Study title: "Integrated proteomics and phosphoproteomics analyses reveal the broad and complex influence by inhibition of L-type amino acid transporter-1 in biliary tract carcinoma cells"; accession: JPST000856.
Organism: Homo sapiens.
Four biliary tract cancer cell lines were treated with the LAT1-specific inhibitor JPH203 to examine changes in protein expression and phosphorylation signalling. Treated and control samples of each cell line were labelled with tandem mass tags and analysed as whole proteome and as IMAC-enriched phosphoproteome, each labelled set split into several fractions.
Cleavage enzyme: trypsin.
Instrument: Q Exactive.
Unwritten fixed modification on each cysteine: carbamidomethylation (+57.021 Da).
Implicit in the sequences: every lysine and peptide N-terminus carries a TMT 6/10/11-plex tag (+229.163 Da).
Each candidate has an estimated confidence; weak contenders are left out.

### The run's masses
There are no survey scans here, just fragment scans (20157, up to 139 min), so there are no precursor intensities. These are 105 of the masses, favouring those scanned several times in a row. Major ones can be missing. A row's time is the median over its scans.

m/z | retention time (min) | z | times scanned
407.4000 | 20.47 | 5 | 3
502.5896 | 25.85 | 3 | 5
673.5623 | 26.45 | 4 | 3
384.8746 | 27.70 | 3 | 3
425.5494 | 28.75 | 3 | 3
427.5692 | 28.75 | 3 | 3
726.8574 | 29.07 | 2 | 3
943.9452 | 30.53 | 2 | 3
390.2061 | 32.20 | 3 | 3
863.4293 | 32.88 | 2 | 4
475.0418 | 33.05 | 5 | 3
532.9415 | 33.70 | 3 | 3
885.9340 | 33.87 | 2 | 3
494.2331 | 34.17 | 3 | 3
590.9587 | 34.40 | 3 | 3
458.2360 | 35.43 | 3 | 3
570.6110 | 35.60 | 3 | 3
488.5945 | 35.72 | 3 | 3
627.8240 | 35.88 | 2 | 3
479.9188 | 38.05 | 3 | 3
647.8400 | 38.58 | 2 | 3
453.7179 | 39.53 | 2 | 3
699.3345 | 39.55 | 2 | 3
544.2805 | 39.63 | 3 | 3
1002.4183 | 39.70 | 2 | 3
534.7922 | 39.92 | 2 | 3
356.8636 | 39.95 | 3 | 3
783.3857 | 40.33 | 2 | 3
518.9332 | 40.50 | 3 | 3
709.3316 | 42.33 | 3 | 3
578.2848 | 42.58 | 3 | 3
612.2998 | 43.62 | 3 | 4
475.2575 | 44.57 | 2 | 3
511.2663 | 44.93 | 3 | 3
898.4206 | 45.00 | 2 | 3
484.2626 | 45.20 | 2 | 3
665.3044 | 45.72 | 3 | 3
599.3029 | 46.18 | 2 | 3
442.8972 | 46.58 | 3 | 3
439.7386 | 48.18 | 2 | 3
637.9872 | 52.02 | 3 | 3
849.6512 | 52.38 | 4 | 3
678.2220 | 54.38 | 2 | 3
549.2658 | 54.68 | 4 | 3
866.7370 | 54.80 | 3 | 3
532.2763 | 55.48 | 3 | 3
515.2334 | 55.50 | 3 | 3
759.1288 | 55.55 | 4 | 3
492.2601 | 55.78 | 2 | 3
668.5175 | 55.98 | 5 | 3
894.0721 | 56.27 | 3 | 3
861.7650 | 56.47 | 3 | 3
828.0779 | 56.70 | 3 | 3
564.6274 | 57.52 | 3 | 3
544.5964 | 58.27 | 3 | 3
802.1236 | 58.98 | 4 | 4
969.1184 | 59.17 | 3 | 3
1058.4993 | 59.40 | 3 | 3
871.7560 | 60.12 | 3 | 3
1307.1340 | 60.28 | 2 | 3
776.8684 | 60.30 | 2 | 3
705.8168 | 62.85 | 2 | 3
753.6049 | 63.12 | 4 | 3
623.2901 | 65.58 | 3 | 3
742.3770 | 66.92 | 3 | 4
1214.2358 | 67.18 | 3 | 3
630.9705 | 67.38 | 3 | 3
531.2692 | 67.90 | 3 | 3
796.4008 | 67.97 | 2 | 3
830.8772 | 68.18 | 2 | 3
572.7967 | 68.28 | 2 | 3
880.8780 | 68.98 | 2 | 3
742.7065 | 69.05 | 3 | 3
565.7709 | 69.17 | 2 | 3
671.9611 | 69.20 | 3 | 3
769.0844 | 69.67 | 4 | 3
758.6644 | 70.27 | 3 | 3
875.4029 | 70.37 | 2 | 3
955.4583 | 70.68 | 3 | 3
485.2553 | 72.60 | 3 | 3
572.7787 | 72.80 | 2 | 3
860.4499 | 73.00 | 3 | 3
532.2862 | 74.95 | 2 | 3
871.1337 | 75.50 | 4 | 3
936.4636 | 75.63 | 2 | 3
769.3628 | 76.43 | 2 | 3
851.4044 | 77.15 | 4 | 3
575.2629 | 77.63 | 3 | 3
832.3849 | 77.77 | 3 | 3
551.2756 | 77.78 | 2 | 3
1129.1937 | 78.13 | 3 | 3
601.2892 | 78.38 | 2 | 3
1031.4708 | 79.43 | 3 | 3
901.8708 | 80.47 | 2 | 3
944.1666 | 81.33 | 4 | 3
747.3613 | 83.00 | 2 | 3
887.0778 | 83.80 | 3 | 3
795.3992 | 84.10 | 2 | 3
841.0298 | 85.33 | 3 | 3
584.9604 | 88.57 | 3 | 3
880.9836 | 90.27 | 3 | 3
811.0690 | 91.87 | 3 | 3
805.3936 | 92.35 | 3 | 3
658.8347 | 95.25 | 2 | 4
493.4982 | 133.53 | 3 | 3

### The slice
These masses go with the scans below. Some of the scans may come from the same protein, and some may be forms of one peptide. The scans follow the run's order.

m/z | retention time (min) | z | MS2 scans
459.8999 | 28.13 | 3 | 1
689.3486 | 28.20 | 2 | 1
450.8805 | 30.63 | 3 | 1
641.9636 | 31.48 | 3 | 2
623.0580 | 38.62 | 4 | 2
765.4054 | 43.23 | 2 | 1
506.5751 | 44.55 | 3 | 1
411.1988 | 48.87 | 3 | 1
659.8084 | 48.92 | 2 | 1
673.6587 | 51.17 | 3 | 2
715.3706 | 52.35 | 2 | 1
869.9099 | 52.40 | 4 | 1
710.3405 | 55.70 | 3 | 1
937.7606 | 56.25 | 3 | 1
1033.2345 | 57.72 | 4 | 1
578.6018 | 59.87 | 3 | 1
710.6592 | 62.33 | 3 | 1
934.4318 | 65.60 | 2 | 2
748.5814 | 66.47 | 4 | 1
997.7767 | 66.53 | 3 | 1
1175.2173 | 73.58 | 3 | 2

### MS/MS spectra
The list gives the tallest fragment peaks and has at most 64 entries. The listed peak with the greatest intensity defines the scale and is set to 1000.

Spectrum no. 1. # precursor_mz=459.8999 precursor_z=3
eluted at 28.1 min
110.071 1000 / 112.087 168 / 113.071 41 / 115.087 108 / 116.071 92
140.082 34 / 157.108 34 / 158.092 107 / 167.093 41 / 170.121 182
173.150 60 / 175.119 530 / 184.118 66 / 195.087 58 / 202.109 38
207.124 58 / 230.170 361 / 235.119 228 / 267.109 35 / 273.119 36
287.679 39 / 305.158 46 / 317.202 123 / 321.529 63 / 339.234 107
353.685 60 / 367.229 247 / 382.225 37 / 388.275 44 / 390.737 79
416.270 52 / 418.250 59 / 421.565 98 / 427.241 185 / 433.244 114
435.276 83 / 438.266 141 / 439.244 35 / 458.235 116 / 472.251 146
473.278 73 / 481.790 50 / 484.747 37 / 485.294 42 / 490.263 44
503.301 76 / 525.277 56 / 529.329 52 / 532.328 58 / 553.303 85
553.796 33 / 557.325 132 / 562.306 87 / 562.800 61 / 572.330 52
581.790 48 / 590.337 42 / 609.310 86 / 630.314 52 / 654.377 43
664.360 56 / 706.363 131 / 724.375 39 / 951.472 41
Matched peaks: y1 175.119, b1 317.202, b2 418.250, b3(2+) 287.679, y1-H2O 157.108, y1-NH3 158.092, y2-NH3 273.119, y4-H3PO4 472.251, y5-H3PO4 609.310, y5-H3PO4(2+) 305.158, y6-H3PO4 706.363, y6-H3PO4(2+) 353.685, b3-NH3 557.325, b4-NH3 654.377, b6-H3PO4(2+) 439.244, b8-H3PO4(2+) 553.303, precursor-H3PO4(3+) 427.241, internal PH-CO 207.124, internal PH 235.119, imm. H 110.071, imm. R-NH3 112.087, intact tag 230.170
Putative peptide: STRPHS(+79.97)LDR
Match probability: 99%
From: Innate immunity activator protein (INAVA, Q3KP66)

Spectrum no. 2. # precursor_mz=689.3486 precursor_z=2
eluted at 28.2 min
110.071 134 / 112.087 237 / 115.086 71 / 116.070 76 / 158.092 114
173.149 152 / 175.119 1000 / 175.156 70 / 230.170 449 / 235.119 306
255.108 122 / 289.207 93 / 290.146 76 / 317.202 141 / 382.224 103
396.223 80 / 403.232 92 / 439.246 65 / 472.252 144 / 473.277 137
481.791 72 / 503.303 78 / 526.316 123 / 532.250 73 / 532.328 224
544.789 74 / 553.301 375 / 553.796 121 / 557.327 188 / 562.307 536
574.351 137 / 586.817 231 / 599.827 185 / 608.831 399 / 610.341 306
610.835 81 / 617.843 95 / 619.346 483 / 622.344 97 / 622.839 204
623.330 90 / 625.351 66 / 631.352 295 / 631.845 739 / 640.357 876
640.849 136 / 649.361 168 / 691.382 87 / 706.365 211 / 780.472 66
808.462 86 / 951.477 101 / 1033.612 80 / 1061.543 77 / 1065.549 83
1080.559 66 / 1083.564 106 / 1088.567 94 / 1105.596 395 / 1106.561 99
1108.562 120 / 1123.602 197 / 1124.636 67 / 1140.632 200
Matched peaks: y1 175.119, y2 290.146, y3 403.232, b1 317.202, b3 574.351, b5 808.462, y1-NH3 158.092, y4-H3PO4 472.252, y6-H3PO4 706.365, b3-NH3 557.327, b5-NH3(2+) 396.223, b6-H3PO4(2+) 439.246, b8-H3PO4 1105.596, b8-H3PO4(2+) 553.301, a1 289.207, a5 780.472, precursor-H3PO4(2+) 640.357, imm. H 110.071, imm. R-NH3 112.087, intact tag 230.170
Putative peptide: STRPHS(+79.97)LDR
Match probability: 99%
From: Innate immunity activator protein (INAVA, Q3KP66)

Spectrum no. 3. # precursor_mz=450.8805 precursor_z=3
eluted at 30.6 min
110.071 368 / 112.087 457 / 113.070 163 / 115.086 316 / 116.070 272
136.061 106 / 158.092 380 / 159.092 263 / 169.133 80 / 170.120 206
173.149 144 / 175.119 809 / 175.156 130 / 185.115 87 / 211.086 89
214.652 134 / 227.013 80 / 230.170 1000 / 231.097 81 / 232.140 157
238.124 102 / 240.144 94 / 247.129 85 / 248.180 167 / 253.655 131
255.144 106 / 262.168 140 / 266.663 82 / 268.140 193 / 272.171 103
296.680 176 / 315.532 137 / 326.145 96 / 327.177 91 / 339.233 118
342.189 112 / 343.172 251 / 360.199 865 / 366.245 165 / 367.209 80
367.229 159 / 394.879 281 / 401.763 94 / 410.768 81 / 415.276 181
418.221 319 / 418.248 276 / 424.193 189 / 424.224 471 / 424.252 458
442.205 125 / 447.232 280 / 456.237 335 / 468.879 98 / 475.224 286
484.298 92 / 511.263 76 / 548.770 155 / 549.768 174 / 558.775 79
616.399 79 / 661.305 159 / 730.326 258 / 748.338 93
Matched peaks: y1 175.119, y2 232.140, y3 360.199, y4 475.224, y5 661.305, b1 367.229, b2(2+) 262.168, y1-NH3 158.092, y3-H2O 342.189, y3-NH3 343.172, y6-H3PO4 730.326, b2-NH3(2+) 253.655, b3-H3PO4(2+) 296.680, b5-H3PO4(2+) 447.232, b6-H3PO4(2+) 511.263, a1 339.233, precursor-H3PO4(3+) 418.221, imm. H 110.071, imm. R-NH3 112.087, imm. W 159.092, intact tag 230.170
Putative peptide: HRS(+79.97)WDQGR
Match probability: 99%
From: U2 small nuclear ribonucleoprotein auxiliary factor 35 kDa subunit-related protein 1 (ZRSR2P1, Q15695)

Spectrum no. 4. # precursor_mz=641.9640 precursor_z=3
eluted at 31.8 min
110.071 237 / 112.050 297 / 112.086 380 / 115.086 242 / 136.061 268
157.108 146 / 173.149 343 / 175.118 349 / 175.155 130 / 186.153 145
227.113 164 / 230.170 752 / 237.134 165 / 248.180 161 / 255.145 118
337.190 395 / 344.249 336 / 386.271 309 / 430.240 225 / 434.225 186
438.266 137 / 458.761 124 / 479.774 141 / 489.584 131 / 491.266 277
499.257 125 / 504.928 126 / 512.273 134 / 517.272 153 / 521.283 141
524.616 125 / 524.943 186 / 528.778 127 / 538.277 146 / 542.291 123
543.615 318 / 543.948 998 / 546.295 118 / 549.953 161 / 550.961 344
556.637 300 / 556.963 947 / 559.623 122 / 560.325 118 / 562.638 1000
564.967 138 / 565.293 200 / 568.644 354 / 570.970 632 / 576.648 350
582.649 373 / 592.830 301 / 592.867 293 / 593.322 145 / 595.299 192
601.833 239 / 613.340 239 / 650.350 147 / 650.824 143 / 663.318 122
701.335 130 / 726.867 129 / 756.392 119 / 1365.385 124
Matched peaks: nothing assigned
Putative peptide: no peptide assigned

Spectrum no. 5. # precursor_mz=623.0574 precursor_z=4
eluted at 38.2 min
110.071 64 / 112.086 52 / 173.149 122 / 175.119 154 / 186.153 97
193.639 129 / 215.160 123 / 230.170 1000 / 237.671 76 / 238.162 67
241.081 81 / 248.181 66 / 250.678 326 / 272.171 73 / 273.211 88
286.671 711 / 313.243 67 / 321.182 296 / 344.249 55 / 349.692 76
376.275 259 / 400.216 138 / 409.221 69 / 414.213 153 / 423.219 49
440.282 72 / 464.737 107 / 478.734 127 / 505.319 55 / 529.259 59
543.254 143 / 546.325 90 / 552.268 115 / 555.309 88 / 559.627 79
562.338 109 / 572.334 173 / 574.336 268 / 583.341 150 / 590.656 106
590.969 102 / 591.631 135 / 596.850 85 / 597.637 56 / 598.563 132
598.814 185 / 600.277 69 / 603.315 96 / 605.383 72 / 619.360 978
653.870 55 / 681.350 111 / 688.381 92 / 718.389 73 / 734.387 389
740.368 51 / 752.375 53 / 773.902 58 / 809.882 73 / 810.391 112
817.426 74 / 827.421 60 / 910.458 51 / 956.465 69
Matched peaks: y1 376.275, y2 505.319, y3 562.338, y4 619.360, b1(2+) 193.639, b3 572.334, b3(2+) 286.671, y10-NH3(2+) 773.902, b2-NH3 440.282, b3-NH3 555.309, b4-H3PO4(2+) 321.182, b5-H3PO4(2+) 349.692, b6-H3PO4 827.421, b6-H3PO4(2+) 414.213, b7-H3PO4 956.465, b7-H3PO4(2+) 478.734, b8-H3PO4(2+) 543.254, b9-H3PO4(2+) 600.277, imm. R-NH3 112.086, intact tag 230.170
Putative peptide: RADS(+79.97)GEEENTKNGGEK picked at isotope +1
Match probability: 98%
From: Protein PBDC1 (PBDC1, Q9BVG4)

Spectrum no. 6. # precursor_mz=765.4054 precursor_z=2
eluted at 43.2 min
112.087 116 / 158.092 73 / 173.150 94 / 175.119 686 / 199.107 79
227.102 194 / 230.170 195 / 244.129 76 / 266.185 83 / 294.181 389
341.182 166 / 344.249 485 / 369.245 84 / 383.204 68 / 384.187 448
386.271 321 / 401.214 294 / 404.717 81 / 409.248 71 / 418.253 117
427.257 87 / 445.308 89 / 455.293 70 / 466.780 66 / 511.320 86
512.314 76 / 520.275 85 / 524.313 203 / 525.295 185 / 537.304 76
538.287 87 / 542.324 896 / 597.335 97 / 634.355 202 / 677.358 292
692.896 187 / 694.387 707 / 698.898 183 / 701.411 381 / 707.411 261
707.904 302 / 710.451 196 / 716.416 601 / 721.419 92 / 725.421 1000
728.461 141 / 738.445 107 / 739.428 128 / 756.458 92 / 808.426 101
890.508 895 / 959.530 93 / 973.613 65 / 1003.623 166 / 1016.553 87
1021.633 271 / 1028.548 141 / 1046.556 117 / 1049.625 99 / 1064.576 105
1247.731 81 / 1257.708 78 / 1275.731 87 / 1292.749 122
Matched peaks: y1 175.119, y3 401.214, y5 597.335, y6 694.387, y8 890.508, b1 386.271, y1-NH3 158.092, y3-H2O 383.204, y3-NH3 384.187, y6-NH3 677.358, y9-H3PO4 959.530, y10-H3PO4 1046.556, b2-H2O 455.293, b3-H3PO4 542.324, b5-H3PO4 738.445, b6-H3PO4(2+) 418.253, b7-H3PO4(2+) 466.780, b10-H3PO4 1257.708, a2 445.308, precursor-H3PO4(2+) 716.416, internal PE-CO 199.107, internal PE 227.102, internal PVP 294.181, internal PPVPE 520.275, imm. R-NH3 112.087, intact tag 230.170
Putative peptide: RSS(+79.97)PVPPVPER
Match probability: 95%
From: Protein FAM83H (FAM83H, Q6ZRV2)

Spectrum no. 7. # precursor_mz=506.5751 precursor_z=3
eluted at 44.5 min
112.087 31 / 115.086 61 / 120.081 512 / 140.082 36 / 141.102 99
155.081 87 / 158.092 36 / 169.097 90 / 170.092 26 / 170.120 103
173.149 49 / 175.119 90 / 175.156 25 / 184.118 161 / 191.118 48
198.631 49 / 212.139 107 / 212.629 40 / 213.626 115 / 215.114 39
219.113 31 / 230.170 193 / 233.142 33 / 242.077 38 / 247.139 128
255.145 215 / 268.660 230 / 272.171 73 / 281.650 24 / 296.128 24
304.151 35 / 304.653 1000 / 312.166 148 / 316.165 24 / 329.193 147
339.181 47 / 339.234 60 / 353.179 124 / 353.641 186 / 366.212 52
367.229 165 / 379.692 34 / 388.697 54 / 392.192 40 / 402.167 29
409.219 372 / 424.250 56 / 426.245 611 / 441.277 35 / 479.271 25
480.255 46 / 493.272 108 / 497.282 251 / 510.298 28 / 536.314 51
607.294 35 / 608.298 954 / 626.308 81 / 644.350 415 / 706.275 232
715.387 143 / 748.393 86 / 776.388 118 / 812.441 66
Matched peaks: y1 175.119, y2 272.171, y3 329.193, y4 426.245, y4(2+) 213.626, y5 497.282, y6 644.350, y7 715.387, y8 812.441, b1 367.229, b1(2+) 184.118, b2 424.250, b2(2+) 212.629, b3(2+) 296.128, b4 706.275, b4(2+) 353.641, b5(2+) 402.167, y1-NH3 158.092, y2-NH3 255.145, y3-NH3 312.166, y4-NH3 409.219, y5-NH3 480.255, b3-H3PO4 493.272, b3-H3PO4(2+) 247.139, b4-H3PO4 608.298, b4-H3PO4(2+) 304.653, b5-H3PO4(2+) 353.179, b6-H3PO4 776.388, b6-H3PO4(2+) 388.697, a1 339.234, internal PA-CO 141.102, internal PG 155.081, internal PA 169.097, internal AF-CO 191.118, internal AF 219.113, internal PAF 316.165, imm. R-NH3 112.087, imm. F 120.081, intact tag 230.170
Putative peptide: HGS(+79.97)DPAFAPGPR
Match probability: 99%
From: Protein FAM83H (FAM83H, Q6ZRV2)

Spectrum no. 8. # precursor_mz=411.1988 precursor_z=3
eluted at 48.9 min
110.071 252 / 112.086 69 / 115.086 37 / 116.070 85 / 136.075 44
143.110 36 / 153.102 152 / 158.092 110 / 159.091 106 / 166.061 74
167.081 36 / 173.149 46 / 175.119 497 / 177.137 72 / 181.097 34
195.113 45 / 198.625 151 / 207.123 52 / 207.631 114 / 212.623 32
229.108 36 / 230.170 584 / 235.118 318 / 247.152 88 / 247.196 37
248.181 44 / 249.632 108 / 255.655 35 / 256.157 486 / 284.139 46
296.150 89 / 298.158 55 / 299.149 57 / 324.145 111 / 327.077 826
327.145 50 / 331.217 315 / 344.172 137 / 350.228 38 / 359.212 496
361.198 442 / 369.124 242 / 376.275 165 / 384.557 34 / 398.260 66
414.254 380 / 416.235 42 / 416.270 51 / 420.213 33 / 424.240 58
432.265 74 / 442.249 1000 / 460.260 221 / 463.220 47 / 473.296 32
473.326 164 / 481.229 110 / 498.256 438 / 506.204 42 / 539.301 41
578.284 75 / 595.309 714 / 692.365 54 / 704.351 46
Matched peaks: y1 175.119, y2 361.198, y3 498.256, y3(2+) 249.632, y4 595.309, y4(2+) 298.158, y5 692.365, b1 359.212, y1-NH3 158.092, y2-NH3 344.172, y3-NH3 481.229, y4-NH3 578.284, b2-H3PO4 442.249, b3-H3PO4 539.301, a1 331.217, internal PP 195.113, internal PH-CO 207.123, internal PH 235.118, internal HW-CO 296.150, internal HW 324.145, imm. H 110.071, imm. R-NH3 112.086, imm. W 159.091, intact tag 230.170
Putative peptide: ET(+79.97)PPHWR
Match probability: 99%
From: Peptidyl-prolyl cis-trans isomerase G (PPIG, Q13427)

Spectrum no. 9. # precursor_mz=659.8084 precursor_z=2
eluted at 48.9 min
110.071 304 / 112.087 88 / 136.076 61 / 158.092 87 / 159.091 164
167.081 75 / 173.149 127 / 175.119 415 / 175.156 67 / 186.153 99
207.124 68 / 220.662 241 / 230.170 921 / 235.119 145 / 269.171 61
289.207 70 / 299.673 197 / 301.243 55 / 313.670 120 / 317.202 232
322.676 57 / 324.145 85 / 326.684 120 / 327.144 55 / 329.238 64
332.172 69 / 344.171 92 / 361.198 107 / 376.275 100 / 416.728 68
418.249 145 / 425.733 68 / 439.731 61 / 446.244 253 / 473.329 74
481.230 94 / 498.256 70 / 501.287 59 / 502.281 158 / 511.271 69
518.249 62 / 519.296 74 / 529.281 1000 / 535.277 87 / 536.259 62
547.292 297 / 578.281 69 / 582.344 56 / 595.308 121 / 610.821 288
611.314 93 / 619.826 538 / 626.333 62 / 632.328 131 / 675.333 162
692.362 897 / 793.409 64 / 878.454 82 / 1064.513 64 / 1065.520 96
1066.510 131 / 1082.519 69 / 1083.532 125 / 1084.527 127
Relative to scan 8, the neutral mass is about 87.03 Da heavier. Recurring here: scan 8's y1, y2, y3, y4 and y5. Shifted by that mass: scan 8's b1 to 446.244 (b2 here).
Matched peaks: y1 175.119, y2 361.198, y3 498.256, y4 595.308, y5 692.362, b1 317.202, b2 446.244, y1-NH3 158.092, y2-NH3 344.171, y3-NH3 481.230, y4-NH3 578.281, y5-NH3 675.333, b3-H3PO4 529.281, b4-H3PO4 626.333, a1 289.207, a2 418.249, precursor-H3PO4(2+) 610.821, internal PH-CO 207.124, internal PH 235.119, internal HW 324.145, internal PPH 332.172, internal PPHW 518.249, imm. H 110.071, imm. R-NH3 112.087, imm. W 159.091, intact tag 230.170
Putative peptide: SET(+79.97)PPHWR
Match probability: 99%
From: Peptidyl-prolyl cis-trans isomerase G (PPIG, Q13427)

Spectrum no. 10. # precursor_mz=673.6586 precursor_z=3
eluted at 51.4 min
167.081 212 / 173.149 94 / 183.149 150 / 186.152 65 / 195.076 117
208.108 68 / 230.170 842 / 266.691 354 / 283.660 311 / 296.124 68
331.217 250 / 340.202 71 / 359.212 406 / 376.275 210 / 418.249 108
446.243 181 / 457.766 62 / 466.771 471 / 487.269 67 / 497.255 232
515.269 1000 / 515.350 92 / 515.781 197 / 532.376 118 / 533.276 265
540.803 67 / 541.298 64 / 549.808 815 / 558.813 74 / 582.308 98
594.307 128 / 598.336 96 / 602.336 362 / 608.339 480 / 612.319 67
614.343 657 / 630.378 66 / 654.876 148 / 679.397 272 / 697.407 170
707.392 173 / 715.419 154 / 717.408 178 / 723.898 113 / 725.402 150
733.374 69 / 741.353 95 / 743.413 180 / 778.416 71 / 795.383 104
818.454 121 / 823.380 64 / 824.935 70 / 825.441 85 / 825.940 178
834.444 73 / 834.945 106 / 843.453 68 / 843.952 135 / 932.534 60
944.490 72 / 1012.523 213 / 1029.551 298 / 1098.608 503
Matched peaks: y1 376.275, y2 532.376, y2(2+) 266.691, y5(2+) 418.249, y6 932.534, y6(2+) 466.771, b1 359.212, b2 446.243, b5 823.380, y2-NH3 515.350, y3-NH3 630.378, y4-NH3 717.408, y5-NH3 818.454, y6-H2O(2+) 457.766, y8-H3PO4 1098.608, y8-H3PO4(2+) 549.808, y10-H3PO4(2+) 654.876, b3-H3PO4 515.269, b4-H3PO4 612.319, b5-H3PO4 725.402, a1 331.217, a5 795.383, intact tag 230.170
Putative peptide: ESS(+79.97)PIPS(+79.97)PTSDRK
Match probability: 99%
From: Spectrin beta chain, non-erythrocytic 1 (SPTBN1, Q01082)

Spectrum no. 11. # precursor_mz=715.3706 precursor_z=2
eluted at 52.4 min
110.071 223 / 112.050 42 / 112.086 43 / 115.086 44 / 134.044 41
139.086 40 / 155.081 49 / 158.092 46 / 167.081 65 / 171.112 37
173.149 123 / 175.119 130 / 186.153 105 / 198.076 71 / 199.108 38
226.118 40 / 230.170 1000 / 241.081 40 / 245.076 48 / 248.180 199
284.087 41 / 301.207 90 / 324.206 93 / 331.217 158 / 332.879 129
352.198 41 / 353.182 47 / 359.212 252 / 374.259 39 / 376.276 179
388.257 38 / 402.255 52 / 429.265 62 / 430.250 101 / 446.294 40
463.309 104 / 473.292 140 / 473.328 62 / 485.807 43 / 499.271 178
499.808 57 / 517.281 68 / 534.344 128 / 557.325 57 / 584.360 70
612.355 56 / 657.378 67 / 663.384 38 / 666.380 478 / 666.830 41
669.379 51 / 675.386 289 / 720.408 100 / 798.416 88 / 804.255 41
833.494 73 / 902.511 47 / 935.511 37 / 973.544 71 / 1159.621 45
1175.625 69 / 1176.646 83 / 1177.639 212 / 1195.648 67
Matched peaks: y1 376.276, y2 463.309, y3 534.344, y4 663.384, y5 720.408, y6 833.494, b1 359.212, b2 430.250, y5-NH3(2+) 352.198, y7-H3PO4 902.511, y8-H3PO4 973.544, b3-H3PO4 499.271, b4-H3PO4 612.355, b5-H3PO4 669.379, b6-H3PO4 798.416, a1 331.217, a2 402.255, precursor-H3PO4(2+) 666.380, intact tag 230.170
Putative peptide: EAS(+79.97)LGEASK
Match probability: 99%
From: Spectrin beta chain, non-erythrocytic 1 (SPTBN1, Q01082)

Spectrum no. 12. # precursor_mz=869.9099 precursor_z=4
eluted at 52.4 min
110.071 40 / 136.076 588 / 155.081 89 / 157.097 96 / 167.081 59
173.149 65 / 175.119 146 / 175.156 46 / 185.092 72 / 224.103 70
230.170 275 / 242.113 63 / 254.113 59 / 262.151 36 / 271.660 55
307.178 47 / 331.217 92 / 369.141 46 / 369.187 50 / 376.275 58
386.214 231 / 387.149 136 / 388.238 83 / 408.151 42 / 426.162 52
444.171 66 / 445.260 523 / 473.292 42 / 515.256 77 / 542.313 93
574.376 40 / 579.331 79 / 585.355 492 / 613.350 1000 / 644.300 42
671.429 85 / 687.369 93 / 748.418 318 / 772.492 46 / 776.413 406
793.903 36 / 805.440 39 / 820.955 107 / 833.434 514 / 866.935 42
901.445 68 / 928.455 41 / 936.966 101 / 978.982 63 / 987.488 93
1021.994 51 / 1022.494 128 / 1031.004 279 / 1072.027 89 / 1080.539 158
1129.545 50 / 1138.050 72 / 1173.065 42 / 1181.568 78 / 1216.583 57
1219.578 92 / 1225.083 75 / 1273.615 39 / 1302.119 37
Matched peaks: y1 175.119, y3 386.214, y4 515.256, y5 644.300, y7(2+) 579.331, y9(2+) 687.369, y12(2+) 866.935, b1 331.217, b2 388.238, b3 445.260, b4 542.313, b5 613.350, b6 776.413, b7 833.434, b11 1219.578, y3-NH3 369.187, y11-NH3(2+) 793.903, y13-H3PO4(2+) 901.445, y14-H3PO4(2+) 936.966, y15-H3PO4(2+) 987.488, y16-H3PO4(2+) 1031.004, y17-H3PO4(2+) 1080.539, y18-H3PO4(2+) 1138.050, y19-H3PO4(2+) 1181.568, y20-H3PO4(2+) 1225.083, y21-H3PO4(2+) 1273.615, y22-H3PO4(2+) 1302.119, a5 585.355, a6 748.418, a7 805.440, internal GP 155.081, internal PS-CO 157.097, internal PS-H2O 167.081, internal PS 185.092, internal GPS-H2O 224.103, internal GPS 242.113, internal PSSD 387.149, imm. Y 136.076, intact tag 230.170
Putative peptide: TGGPAYGPSSDVSTAS(+79.97)ETESEKREEPNR
Match probability: 90%
Could also be: TGGPAYGPSSDVSTASET(+79.97)ESEKREEPNR, probability 5%
The doubt is over which residue is modified.
From: RNA-binding protein FXR2 (FXR2, P51116)

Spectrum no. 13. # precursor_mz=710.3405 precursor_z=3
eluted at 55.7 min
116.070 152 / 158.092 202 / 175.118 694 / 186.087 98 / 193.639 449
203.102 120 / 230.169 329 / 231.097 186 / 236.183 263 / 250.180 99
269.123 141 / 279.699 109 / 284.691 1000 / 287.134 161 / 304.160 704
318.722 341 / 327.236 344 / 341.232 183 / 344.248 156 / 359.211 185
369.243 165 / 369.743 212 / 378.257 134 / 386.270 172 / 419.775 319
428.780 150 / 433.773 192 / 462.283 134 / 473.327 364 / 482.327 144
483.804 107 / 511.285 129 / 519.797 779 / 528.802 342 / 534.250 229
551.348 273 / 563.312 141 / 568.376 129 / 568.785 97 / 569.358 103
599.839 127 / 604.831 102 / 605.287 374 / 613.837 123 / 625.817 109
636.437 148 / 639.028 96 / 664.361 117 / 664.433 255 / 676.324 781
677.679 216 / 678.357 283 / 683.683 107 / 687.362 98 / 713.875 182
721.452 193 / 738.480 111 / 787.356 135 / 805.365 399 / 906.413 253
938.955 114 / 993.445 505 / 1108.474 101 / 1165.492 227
Matched peaks: y1 175.118, y2 304.160, y4 534.250, y5 605.287, y6 676.324, y7 805.365, y8 906.413, y9 993.445, y10 1108.474, y11 1165.492, b1 386.270, b1(2+) 193.639, b2(2+) 250.180, b8(2+) 568.785, y1-NH3 158.092, y2-NH3 287.134, y7-H2O 787.356, b2-NH3 482.327, b3-H3PO4 568.376, b3-H3PO4(2+) 284.691, b4-H3PO4(2+) 341.232, b5-H3PO4 738.480, b5-H3PO4(2+) 369.743, b6-H3PO4(2+) 433.773, b7-H3PO4(2+) 462.283, b8-H3PO4(2+) 519.797, b9-H3PO4(2+) 563.312, b10-H3PO4(2+) 613.837, b11-H3PO4(2+) 678.357, b12-H3PO4(2+) 713.875, precursor-H3PO4(3+) 677.679, internal GQ 186.087, internal TE-CO 203.102, internal TE 231.097, intact tag 230.169
Putative peptide: RLS(+79.97)LGQGDSTEAATEER
Match probability: 99%
From: Protein FAM83H (FAM83H, Q6ZRV2)

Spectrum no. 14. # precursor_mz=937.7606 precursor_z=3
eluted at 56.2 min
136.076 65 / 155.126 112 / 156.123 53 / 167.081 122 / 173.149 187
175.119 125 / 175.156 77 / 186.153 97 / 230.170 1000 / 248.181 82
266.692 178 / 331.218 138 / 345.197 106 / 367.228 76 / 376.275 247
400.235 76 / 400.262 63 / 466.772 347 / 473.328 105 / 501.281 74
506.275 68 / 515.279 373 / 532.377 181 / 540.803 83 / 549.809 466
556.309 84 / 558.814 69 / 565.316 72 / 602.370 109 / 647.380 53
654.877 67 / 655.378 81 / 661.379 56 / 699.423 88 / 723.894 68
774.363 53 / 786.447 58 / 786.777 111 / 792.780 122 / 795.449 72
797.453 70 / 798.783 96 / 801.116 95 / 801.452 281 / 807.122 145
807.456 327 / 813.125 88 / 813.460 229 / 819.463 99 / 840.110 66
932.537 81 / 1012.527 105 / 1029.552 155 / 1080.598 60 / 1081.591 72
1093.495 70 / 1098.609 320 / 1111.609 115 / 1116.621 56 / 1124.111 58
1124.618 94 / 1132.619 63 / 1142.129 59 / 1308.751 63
Matched peaks: y1 376.275, y2 532.377, y2(2+) 266.692, y6 932.537, y6(2+) 466.772, b1 331.218, y7-H3PO4(2+) 501.281, y8-H3PO4 1098.609, y8-H3PO4(2+) 549.809, y10-H3PO4 1308.751, y10-H3PO4(2+) 654.877, b2-H3PO4 400.235, intact tag 230.170, y10-H3PO4(2+) M+1 655.378
Putative peptide: TS(+79.97)S(+79.97)KESS(+79.97)PIPS(+79.97)PTSDRK
Match probability: 25%
Could also be: TS(+79.97)SKES(+79.97)S(+79.97)PIPS(+79.97)PTSDRK, probability 25%; TSS(+79.97)KES(+79.97)S(+79.97)PIPS(+79.97)PTSDRK, probability 15%
The doubt is over which residue is modified.
From: Spectrin beta chain, non-erythrocytic 1 (SPTBN1, Q01082), if the peptide is right

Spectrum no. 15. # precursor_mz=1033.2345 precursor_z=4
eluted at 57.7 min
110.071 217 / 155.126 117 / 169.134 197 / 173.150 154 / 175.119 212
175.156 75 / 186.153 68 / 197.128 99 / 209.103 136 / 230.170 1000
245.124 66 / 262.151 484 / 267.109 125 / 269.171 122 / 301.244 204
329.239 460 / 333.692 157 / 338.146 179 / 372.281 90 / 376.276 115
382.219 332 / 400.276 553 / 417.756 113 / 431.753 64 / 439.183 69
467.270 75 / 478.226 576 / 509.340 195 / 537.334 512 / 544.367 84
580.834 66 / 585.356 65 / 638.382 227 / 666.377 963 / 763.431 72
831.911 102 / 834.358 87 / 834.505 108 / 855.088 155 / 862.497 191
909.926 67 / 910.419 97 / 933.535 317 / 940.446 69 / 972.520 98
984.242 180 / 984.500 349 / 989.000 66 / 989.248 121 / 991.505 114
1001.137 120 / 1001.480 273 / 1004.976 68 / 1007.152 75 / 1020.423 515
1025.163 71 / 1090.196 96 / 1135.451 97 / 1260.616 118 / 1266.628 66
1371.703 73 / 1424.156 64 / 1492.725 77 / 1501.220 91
Matched peaks: y1 175.119, y2 262.151, y4 478.226, b1 329.239, b2 400.276, b3 537.334, b3(2+) 269.171, b4 666.377, b4(2+) 333.692, b5 763.431, b5(2+) 382.219, b6 862.497, b6(2+) 431.753, b7 933.535, b7(2+) 467.270, b11 1371.703, y2-NH3 245.124, y8-H3PO4 834.358, y10-H3PO4 1020.423, y11-H3PO4 1135.451, y14-H3PO4(2+) 831.911, a1 301.244, a2 372.281, a3 509.340, a4 638.382, a6 834.505, internal PV-CO 169.134, internal PV 197.128, internal AH 209.103, internal HE 267.109, internal AHE 338.146, internal PPED 439.183, imm. H 110.071, intact tag 230.170
Putative peptide: VAHEPVAPPEDKES(+79.97)ESEAKVDGETAS(+79.97)DSESR
Match probability: 30%
Could also be: VAHEPVAPPEDKESES(+79.97)EAKVDGETAS(+79.97)DSESR, probability 25%; VAHEPVAPPEDKES(+79.97)ESEAKVDGET(+79.97)ASDSESR, probability 20%; VAHEPVAPPEDKESES(+79.97)EAKVDGET(+79.97)ASDSESR, probability 20%
The doubt is over which residue is modified.
From: Phosphatidate cytidylyltransferase 2 (CDS2, O95674)

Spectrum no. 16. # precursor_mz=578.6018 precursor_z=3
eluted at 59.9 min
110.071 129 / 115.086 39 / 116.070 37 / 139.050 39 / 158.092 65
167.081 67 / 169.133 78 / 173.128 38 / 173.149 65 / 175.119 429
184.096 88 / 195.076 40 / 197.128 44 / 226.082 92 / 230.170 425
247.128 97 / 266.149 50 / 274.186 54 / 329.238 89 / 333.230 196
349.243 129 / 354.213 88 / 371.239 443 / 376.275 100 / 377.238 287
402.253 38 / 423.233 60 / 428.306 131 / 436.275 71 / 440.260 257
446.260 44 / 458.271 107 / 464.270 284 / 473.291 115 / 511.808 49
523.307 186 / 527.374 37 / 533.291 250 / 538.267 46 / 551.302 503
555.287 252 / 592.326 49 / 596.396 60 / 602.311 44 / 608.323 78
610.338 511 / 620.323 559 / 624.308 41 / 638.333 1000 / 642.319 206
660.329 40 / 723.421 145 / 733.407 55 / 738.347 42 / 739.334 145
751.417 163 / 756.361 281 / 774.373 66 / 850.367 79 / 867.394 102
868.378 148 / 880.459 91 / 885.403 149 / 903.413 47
Matched peaks: y1 175.119, y2 274.186, y3 371.239, b1 377.238, b2 464.270, b3 551.302, b4 638.333, b5 751.417, b6 880.459, y1-NH3 158.092, y3-NH3 354.213, y4-H3PO4 440.260, y5-H3PO4 555.287, y6-H3PO4 642.319, y7-H3PO4 756.361, y8-H3PO4 885.403, b2-H2O 446.260, b3-H2O 533.291, b4-H2O 620.323, b5-H2O 733.407, a1 349.243, a2 436.275, a3 523.307, a4 610.338, a5 723.421, precursor(2+) 867.394, internal PV-CO 169.133, internal PV 197.128, intact tag 230.170
Putative peptide: FSSSIENSDS(+79.97)PVR
Match probability: 90%
Could also be: FSSSIENS(+79.97)DSPVR, probability 5%
The doubt is over which residue is modified.
From: Supervillin (SVIL, O95425)

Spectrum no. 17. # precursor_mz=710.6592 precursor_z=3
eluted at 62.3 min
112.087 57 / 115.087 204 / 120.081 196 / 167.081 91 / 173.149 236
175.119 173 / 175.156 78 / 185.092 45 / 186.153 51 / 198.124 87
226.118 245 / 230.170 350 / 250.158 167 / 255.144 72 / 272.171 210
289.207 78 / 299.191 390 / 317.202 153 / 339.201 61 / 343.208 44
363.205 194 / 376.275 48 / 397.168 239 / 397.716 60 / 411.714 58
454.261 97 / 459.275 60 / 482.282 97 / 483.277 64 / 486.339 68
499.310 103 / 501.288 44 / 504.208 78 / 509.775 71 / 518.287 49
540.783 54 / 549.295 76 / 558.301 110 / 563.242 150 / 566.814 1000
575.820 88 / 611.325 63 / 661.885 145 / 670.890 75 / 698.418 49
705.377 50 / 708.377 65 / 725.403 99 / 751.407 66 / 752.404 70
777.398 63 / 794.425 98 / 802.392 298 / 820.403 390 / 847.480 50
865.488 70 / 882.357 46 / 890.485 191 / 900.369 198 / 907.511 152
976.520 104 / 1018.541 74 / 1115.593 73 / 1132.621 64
Matched peaks: y1 175.119, y2 272.171, y4 499.310, y4(2+) 250.158, y6 725.403, y6(2+) 363.205, b1 397.168, b6 900.369, y2-NH3 255.144, y4-NH3 482.282, y5-NH3 611.325, y6-NH3 708.377, y7-H3PO4 794.425, y7-H3PO4(2+) 397.716, y8-H3PO4 907.511, y8-H3PO4(2+) 454.261, y9-H3PO4(2+) 518.287, y10-H3PO4 1132.621, y10-H3PO4(2+) 566.814, b3-H3PO4 483.277, b3-H2O 563.242, b6-H3PO4 802.392, b6-H2O 882.357, internal PS-H2O 167.081, internal PS 185.092, internal PQ-CO 198.124, internal PQ 226.118, internal PQL 339.201, internal PSFGD 504.208, imm. R-NH3 112.087, imm. F 120.081, intact tag 230.170
Putative peptide: S(+79.97)PSFGDPQLS(+79.97)PEARPR
Match probability: 90%
Could also be: SPS(+79.97)FGDPQLS(+79.97)PEARPR, probability 10%
The doubt is over which residue is modified.
From: a variant or close relative of Supervillin (SVIL, O95425)

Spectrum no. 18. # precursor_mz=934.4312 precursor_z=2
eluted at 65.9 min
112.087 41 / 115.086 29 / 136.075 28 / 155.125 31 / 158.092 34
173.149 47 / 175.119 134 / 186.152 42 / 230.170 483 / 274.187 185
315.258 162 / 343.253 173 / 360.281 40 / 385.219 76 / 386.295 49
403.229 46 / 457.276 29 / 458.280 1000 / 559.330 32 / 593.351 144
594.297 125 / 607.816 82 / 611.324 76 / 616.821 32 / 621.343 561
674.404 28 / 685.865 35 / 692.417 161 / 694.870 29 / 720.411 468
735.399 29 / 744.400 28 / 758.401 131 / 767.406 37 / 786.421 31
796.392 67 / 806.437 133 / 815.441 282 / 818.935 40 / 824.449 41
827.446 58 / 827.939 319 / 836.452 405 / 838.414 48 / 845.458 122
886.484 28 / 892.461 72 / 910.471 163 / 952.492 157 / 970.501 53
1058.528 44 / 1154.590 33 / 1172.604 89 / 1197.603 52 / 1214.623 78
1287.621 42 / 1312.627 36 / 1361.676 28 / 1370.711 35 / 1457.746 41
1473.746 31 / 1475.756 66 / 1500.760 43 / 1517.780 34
Matched peaks: y1 175.119, y2 274.187, y3 403.229, y4 559.330, b1 343.253, b2 458.280, b3 621.343, b4 720.411, y1-NH3 158.092, y3-H2O 385.219, y7-H3PO4 786.421, b6-H3PO4 886.484, a1 315.258, a3 593.351, a4 692.417, imm. R-NH3 112.087, imm. Y 136.075, intact tag 230.170
Putative peptide: LDYVPS(+79.97)SAS(+79.97)REVR
Match probability: 55%
Could also be: LDYVPS(+79.97)S(+79.97)ASREVR, probability 40%
The doubt is over which residue is modified.
From: Protein FAM83H (FAM83H, Q6ZRV2)

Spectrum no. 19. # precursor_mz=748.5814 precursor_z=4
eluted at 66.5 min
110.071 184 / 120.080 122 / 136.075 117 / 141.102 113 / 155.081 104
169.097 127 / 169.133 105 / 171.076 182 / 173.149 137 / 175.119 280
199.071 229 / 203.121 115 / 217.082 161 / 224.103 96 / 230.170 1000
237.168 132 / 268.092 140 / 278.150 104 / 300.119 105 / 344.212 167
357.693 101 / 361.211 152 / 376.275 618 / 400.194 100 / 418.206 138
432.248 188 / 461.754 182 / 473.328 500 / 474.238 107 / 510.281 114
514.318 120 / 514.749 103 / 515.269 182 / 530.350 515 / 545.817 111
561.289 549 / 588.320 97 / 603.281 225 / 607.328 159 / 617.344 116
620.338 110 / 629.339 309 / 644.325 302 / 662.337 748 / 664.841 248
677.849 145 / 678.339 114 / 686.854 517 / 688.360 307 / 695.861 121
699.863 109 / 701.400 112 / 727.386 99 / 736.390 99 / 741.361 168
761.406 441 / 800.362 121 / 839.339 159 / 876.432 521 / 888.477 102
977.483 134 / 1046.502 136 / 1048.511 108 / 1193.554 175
Matched peaks: y1 376.275, b1 361.211, b2 432.248, b3 561.289, b4 662.337, b5 761.406, b6 876.432, b7 977.483, b9 1193.554, b4-H2O 644.325, b8-H2O 1046.502, intact tag 230.170
Putative peptide: MAETVDTSEMVNGAT(+79.97)EQRTSS(+79.97)K picked at isotope +1
Match probability: 20%
Could also be: MAETVDTSEMVNGATEQRT(+79.97)SS(+79.97)K picked at isotope +1, probability 15%; MAETVDTSEMVNGATEQRTS(+79.97)S(+79.97)K picked at isotope +1, probability 15%; MAETVDTSEMVN(+0.98)GAT(+79.97)EQRT(+79.97)SSK, probability 15%
From: Spectrin beta chain, non-erythrocytic 1 (SPTBN1, Q01082), if the peptide is right

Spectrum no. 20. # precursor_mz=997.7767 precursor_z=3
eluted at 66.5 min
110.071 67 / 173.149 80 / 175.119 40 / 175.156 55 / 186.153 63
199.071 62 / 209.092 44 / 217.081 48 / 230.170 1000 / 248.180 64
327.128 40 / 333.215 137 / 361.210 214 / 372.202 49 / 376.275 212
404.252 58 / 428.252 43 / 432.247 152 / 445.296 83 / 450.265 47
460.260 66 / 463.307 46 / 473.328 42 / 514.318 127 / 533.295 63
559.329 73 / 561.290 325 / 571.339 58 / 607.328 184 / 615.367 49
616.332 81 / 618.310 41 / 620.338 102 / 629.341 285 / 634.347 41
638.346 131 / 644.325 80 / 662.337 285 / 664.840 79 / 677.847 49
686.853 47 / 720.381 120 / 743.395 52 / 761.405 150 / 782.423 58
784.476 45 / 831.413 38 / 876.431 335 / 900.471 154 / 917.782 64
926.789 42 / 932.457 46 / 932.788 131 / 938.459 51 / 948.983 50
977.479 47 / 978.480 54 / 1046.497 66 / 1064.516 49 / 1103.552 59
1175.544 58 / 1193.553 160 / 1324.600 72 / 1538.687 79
Matched peaks: y1 376.275, y2 463.307, b1 361.210, b2 432.247, b3 561.290, b4 662.337, b5 761.405, b6 876.431, b7 977.479, b8 1064.516, b9 1193.553, b10 1324.600, b12 1538.687, y2-H2O 445.296, b4-H2O 644.325, b5-H2O 743.395, b8-H2O 1046.497, b9-H2O 1175.544, a1 333.215, a2 404.252, a3 533.295, internal DT-H2O 199.071, internal DT 217.081, intact tag 230.170, b7 M+1 978.480
Putative peptide: MAETVDTSEMVN(+0.98)GAT(+79.97)EQRT(+79.97)SSK
Match probability: 40%
Could also be: MAETVDTSEMVNGATEQRT(+79.97)S(+79.97)SK picked at isotope +1, probability 20%; MAETVDTSEMVNGAT(+79.97)EQRTS(+79.97)SK picked at isotope +1, probability 15%; MAETVDTSEMVNGAT(+79.97)EQRT(+79.97)SSK picked at isotope +1, probability 10%
From: Spectrin beta chain, non-erythrocytic 1 (SPTBN1, Q01082)

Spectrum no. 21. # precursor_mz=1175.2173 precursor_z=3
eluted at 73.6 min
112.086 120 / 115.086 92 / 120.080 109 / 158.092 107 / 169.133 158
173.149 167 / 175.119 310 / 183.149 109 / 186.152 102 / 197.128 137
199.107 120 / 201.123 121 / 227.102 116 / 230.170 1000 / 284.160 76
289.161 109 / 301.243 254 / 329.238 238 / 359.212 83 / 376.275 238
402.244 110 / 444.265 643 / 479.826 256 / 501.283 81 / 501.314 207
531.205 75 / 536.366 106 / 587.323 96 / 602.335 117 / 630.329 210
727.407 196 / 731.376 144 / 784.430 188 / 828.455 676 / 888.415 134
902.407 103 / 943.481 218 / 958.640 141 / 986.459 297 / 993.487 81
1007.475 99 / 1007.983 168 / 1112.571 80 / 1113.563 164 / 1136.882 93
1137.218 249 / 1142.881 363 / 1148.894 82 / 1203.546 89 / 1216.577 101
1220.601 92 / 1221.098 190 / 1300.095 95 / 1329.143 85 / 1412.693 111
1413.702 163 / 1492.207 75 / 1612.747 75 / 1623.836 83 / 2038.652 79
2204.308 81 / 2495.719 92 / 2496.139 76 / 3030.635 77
Matched peaks: y1 175.119, y2 289.161, y3 402.244, y4 501.314, y6 727.407, y7 828.455, y8 943.481, y11 1216.577, y13 1412.693, y21(2+) 1112.571, y23(2+) 1220.601, b1 329.238, b2 444.265, b3 501.283, b4 630.329, b5 731.376, y1-NH3 158.092, b8-H3PO4 986.459, b16-H3PO4(2+) 902.407, b18-H3PO4(2+) 1007.475, a1 301.243, a4 602.335, internal PV-CO 169.133, internal PV 197.128, internal TP 199.107, internal PE 227.102, internal PVS 284.160, imm. R-NH3 112.086, intact tag 230.170, b18-H3PO4(2+) M+1 1007.983, y23(2+) M+1 1221.098, y13 M+1 1413.702
Putative peptide: VDGETAS(+79.97)DSESRAESAPLPVSADDTPEVLNR
Match probability: 95%
From: Phosphatidate cytidylyltransferase 2 (CDS2, O95674)

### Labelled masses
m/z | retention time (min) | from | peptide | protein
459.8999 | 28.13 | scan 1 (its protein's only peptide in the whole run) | STRPHS(+79.97)LDR | INAVA (rests on one peptide)
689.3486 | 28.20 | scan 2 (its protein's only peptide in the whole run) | STRPHS(+79.97)LDR | INAVA (rests on one peptide)
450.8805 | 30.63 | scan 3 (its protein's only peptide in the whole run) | HRS(+79.97)WDQGR | ZRSR2P1 (rests on one peptide)
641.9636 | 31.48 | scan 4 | unlabelled | -
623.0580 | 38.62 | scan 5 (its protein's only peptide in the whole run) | RADS(+79.97)GEEENTKNGGEK picked at isotope +1 | PBDC1 (rests on one peptide)
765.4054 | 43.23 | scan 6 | RSS(+79.97)PVPPVPER | FAM83H
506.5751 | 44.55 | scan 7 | HGS(+79.97)DPAFAPGPR | FAM83H
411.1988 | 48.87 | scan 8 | ET(+79.97)PPHWR | PPIG
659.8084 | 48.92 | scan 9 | SET(+79.97)PPHWR | PPIG
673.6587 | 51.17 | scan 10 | ESS(+79.97)PIPS(+79.97)PTSDRK | SPTBN1
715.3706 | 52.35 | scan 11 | EAS(+79.97)LGEASK | SPTBN1
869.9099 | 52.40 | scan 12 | TGGPAYGPSSDVSTAS(+79.97)ETESEKREEPNR (site uncertain) | FXR2
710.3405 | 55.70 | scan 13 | RLS(+79.97)LGQGDSTEAATEER | FAM83H
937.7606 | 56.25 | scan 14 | TS(+79.97)S(+79.97)KESS(+79.97)PIPS(+79.97)PTSDRK (only a guess) | SPTBN1, if the peptide is right
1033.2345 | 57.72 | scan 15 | VAHEPVAPPEDKES(+79.97)ESEAKVDGETAS(+79.97)DSESR (site uncertain) | CDS2
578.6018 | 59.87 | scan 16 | FSSSIENSDS(+79.97)PVR (site uncertain) | SVIL
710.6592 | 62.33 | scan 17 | S(+79.97)PSFGDPQLS(+79.97)PEARPR (site uncertain) | a variant or close relative of SVIL
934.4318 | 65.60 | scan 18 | LDYVPS(+79.97)SAS(+79.97)REVR (site uncertain) | FAM83H
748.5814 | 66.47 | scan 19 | MAETVDTSEMVNGAT(+79.97)EQRTSS(+79.97)K picked at isotope +1 (only a guess) | SPTBN1, if the peptide is right
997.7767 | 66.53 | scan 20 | MAETVDTSEMVN(+0.98)GAT(+79.97)EQRT(+79.97)SSK (modification uncertain) | SPTBN1
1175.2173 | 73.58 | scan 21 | VDGETAS(+79.97)DSESRAESAPLPVSADDTPEVLNR | CDS2

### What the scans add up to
- Scans 6, 7, 13 and 18: 4 peptides of Protein FAM83H (FAM83H, Q6ZRV2). These scans cover residues 508-532, 923-933 and 1001-1017 of its 1179 residues.
- Scans 8 and 9: 2 peptides of Peptidyl-prolyl cis-trans isomerase G (PPIG, Q13427). These scans cover residues 356-363 of its 754 residues.
- Scans 10, 11 and 20: 3 peptides of Spectrin beta chain, non-erythrocytic 1 (SPTBN1, Q01082). These scans cover residues 1055-1063 and 2141-2175 of its 2364 residues. Scans 14 and 19 may belong here too.
- Scans 15 and 21: 2 peptides of Phosphatidate cytidylyltransferase 2 (CDS2, O95674). These scans cover residues 8-57 of its 445 residues.
- Scans 16 and 17: 2 peptides of Supervillin (SVIL, O95425) or of its close relatives.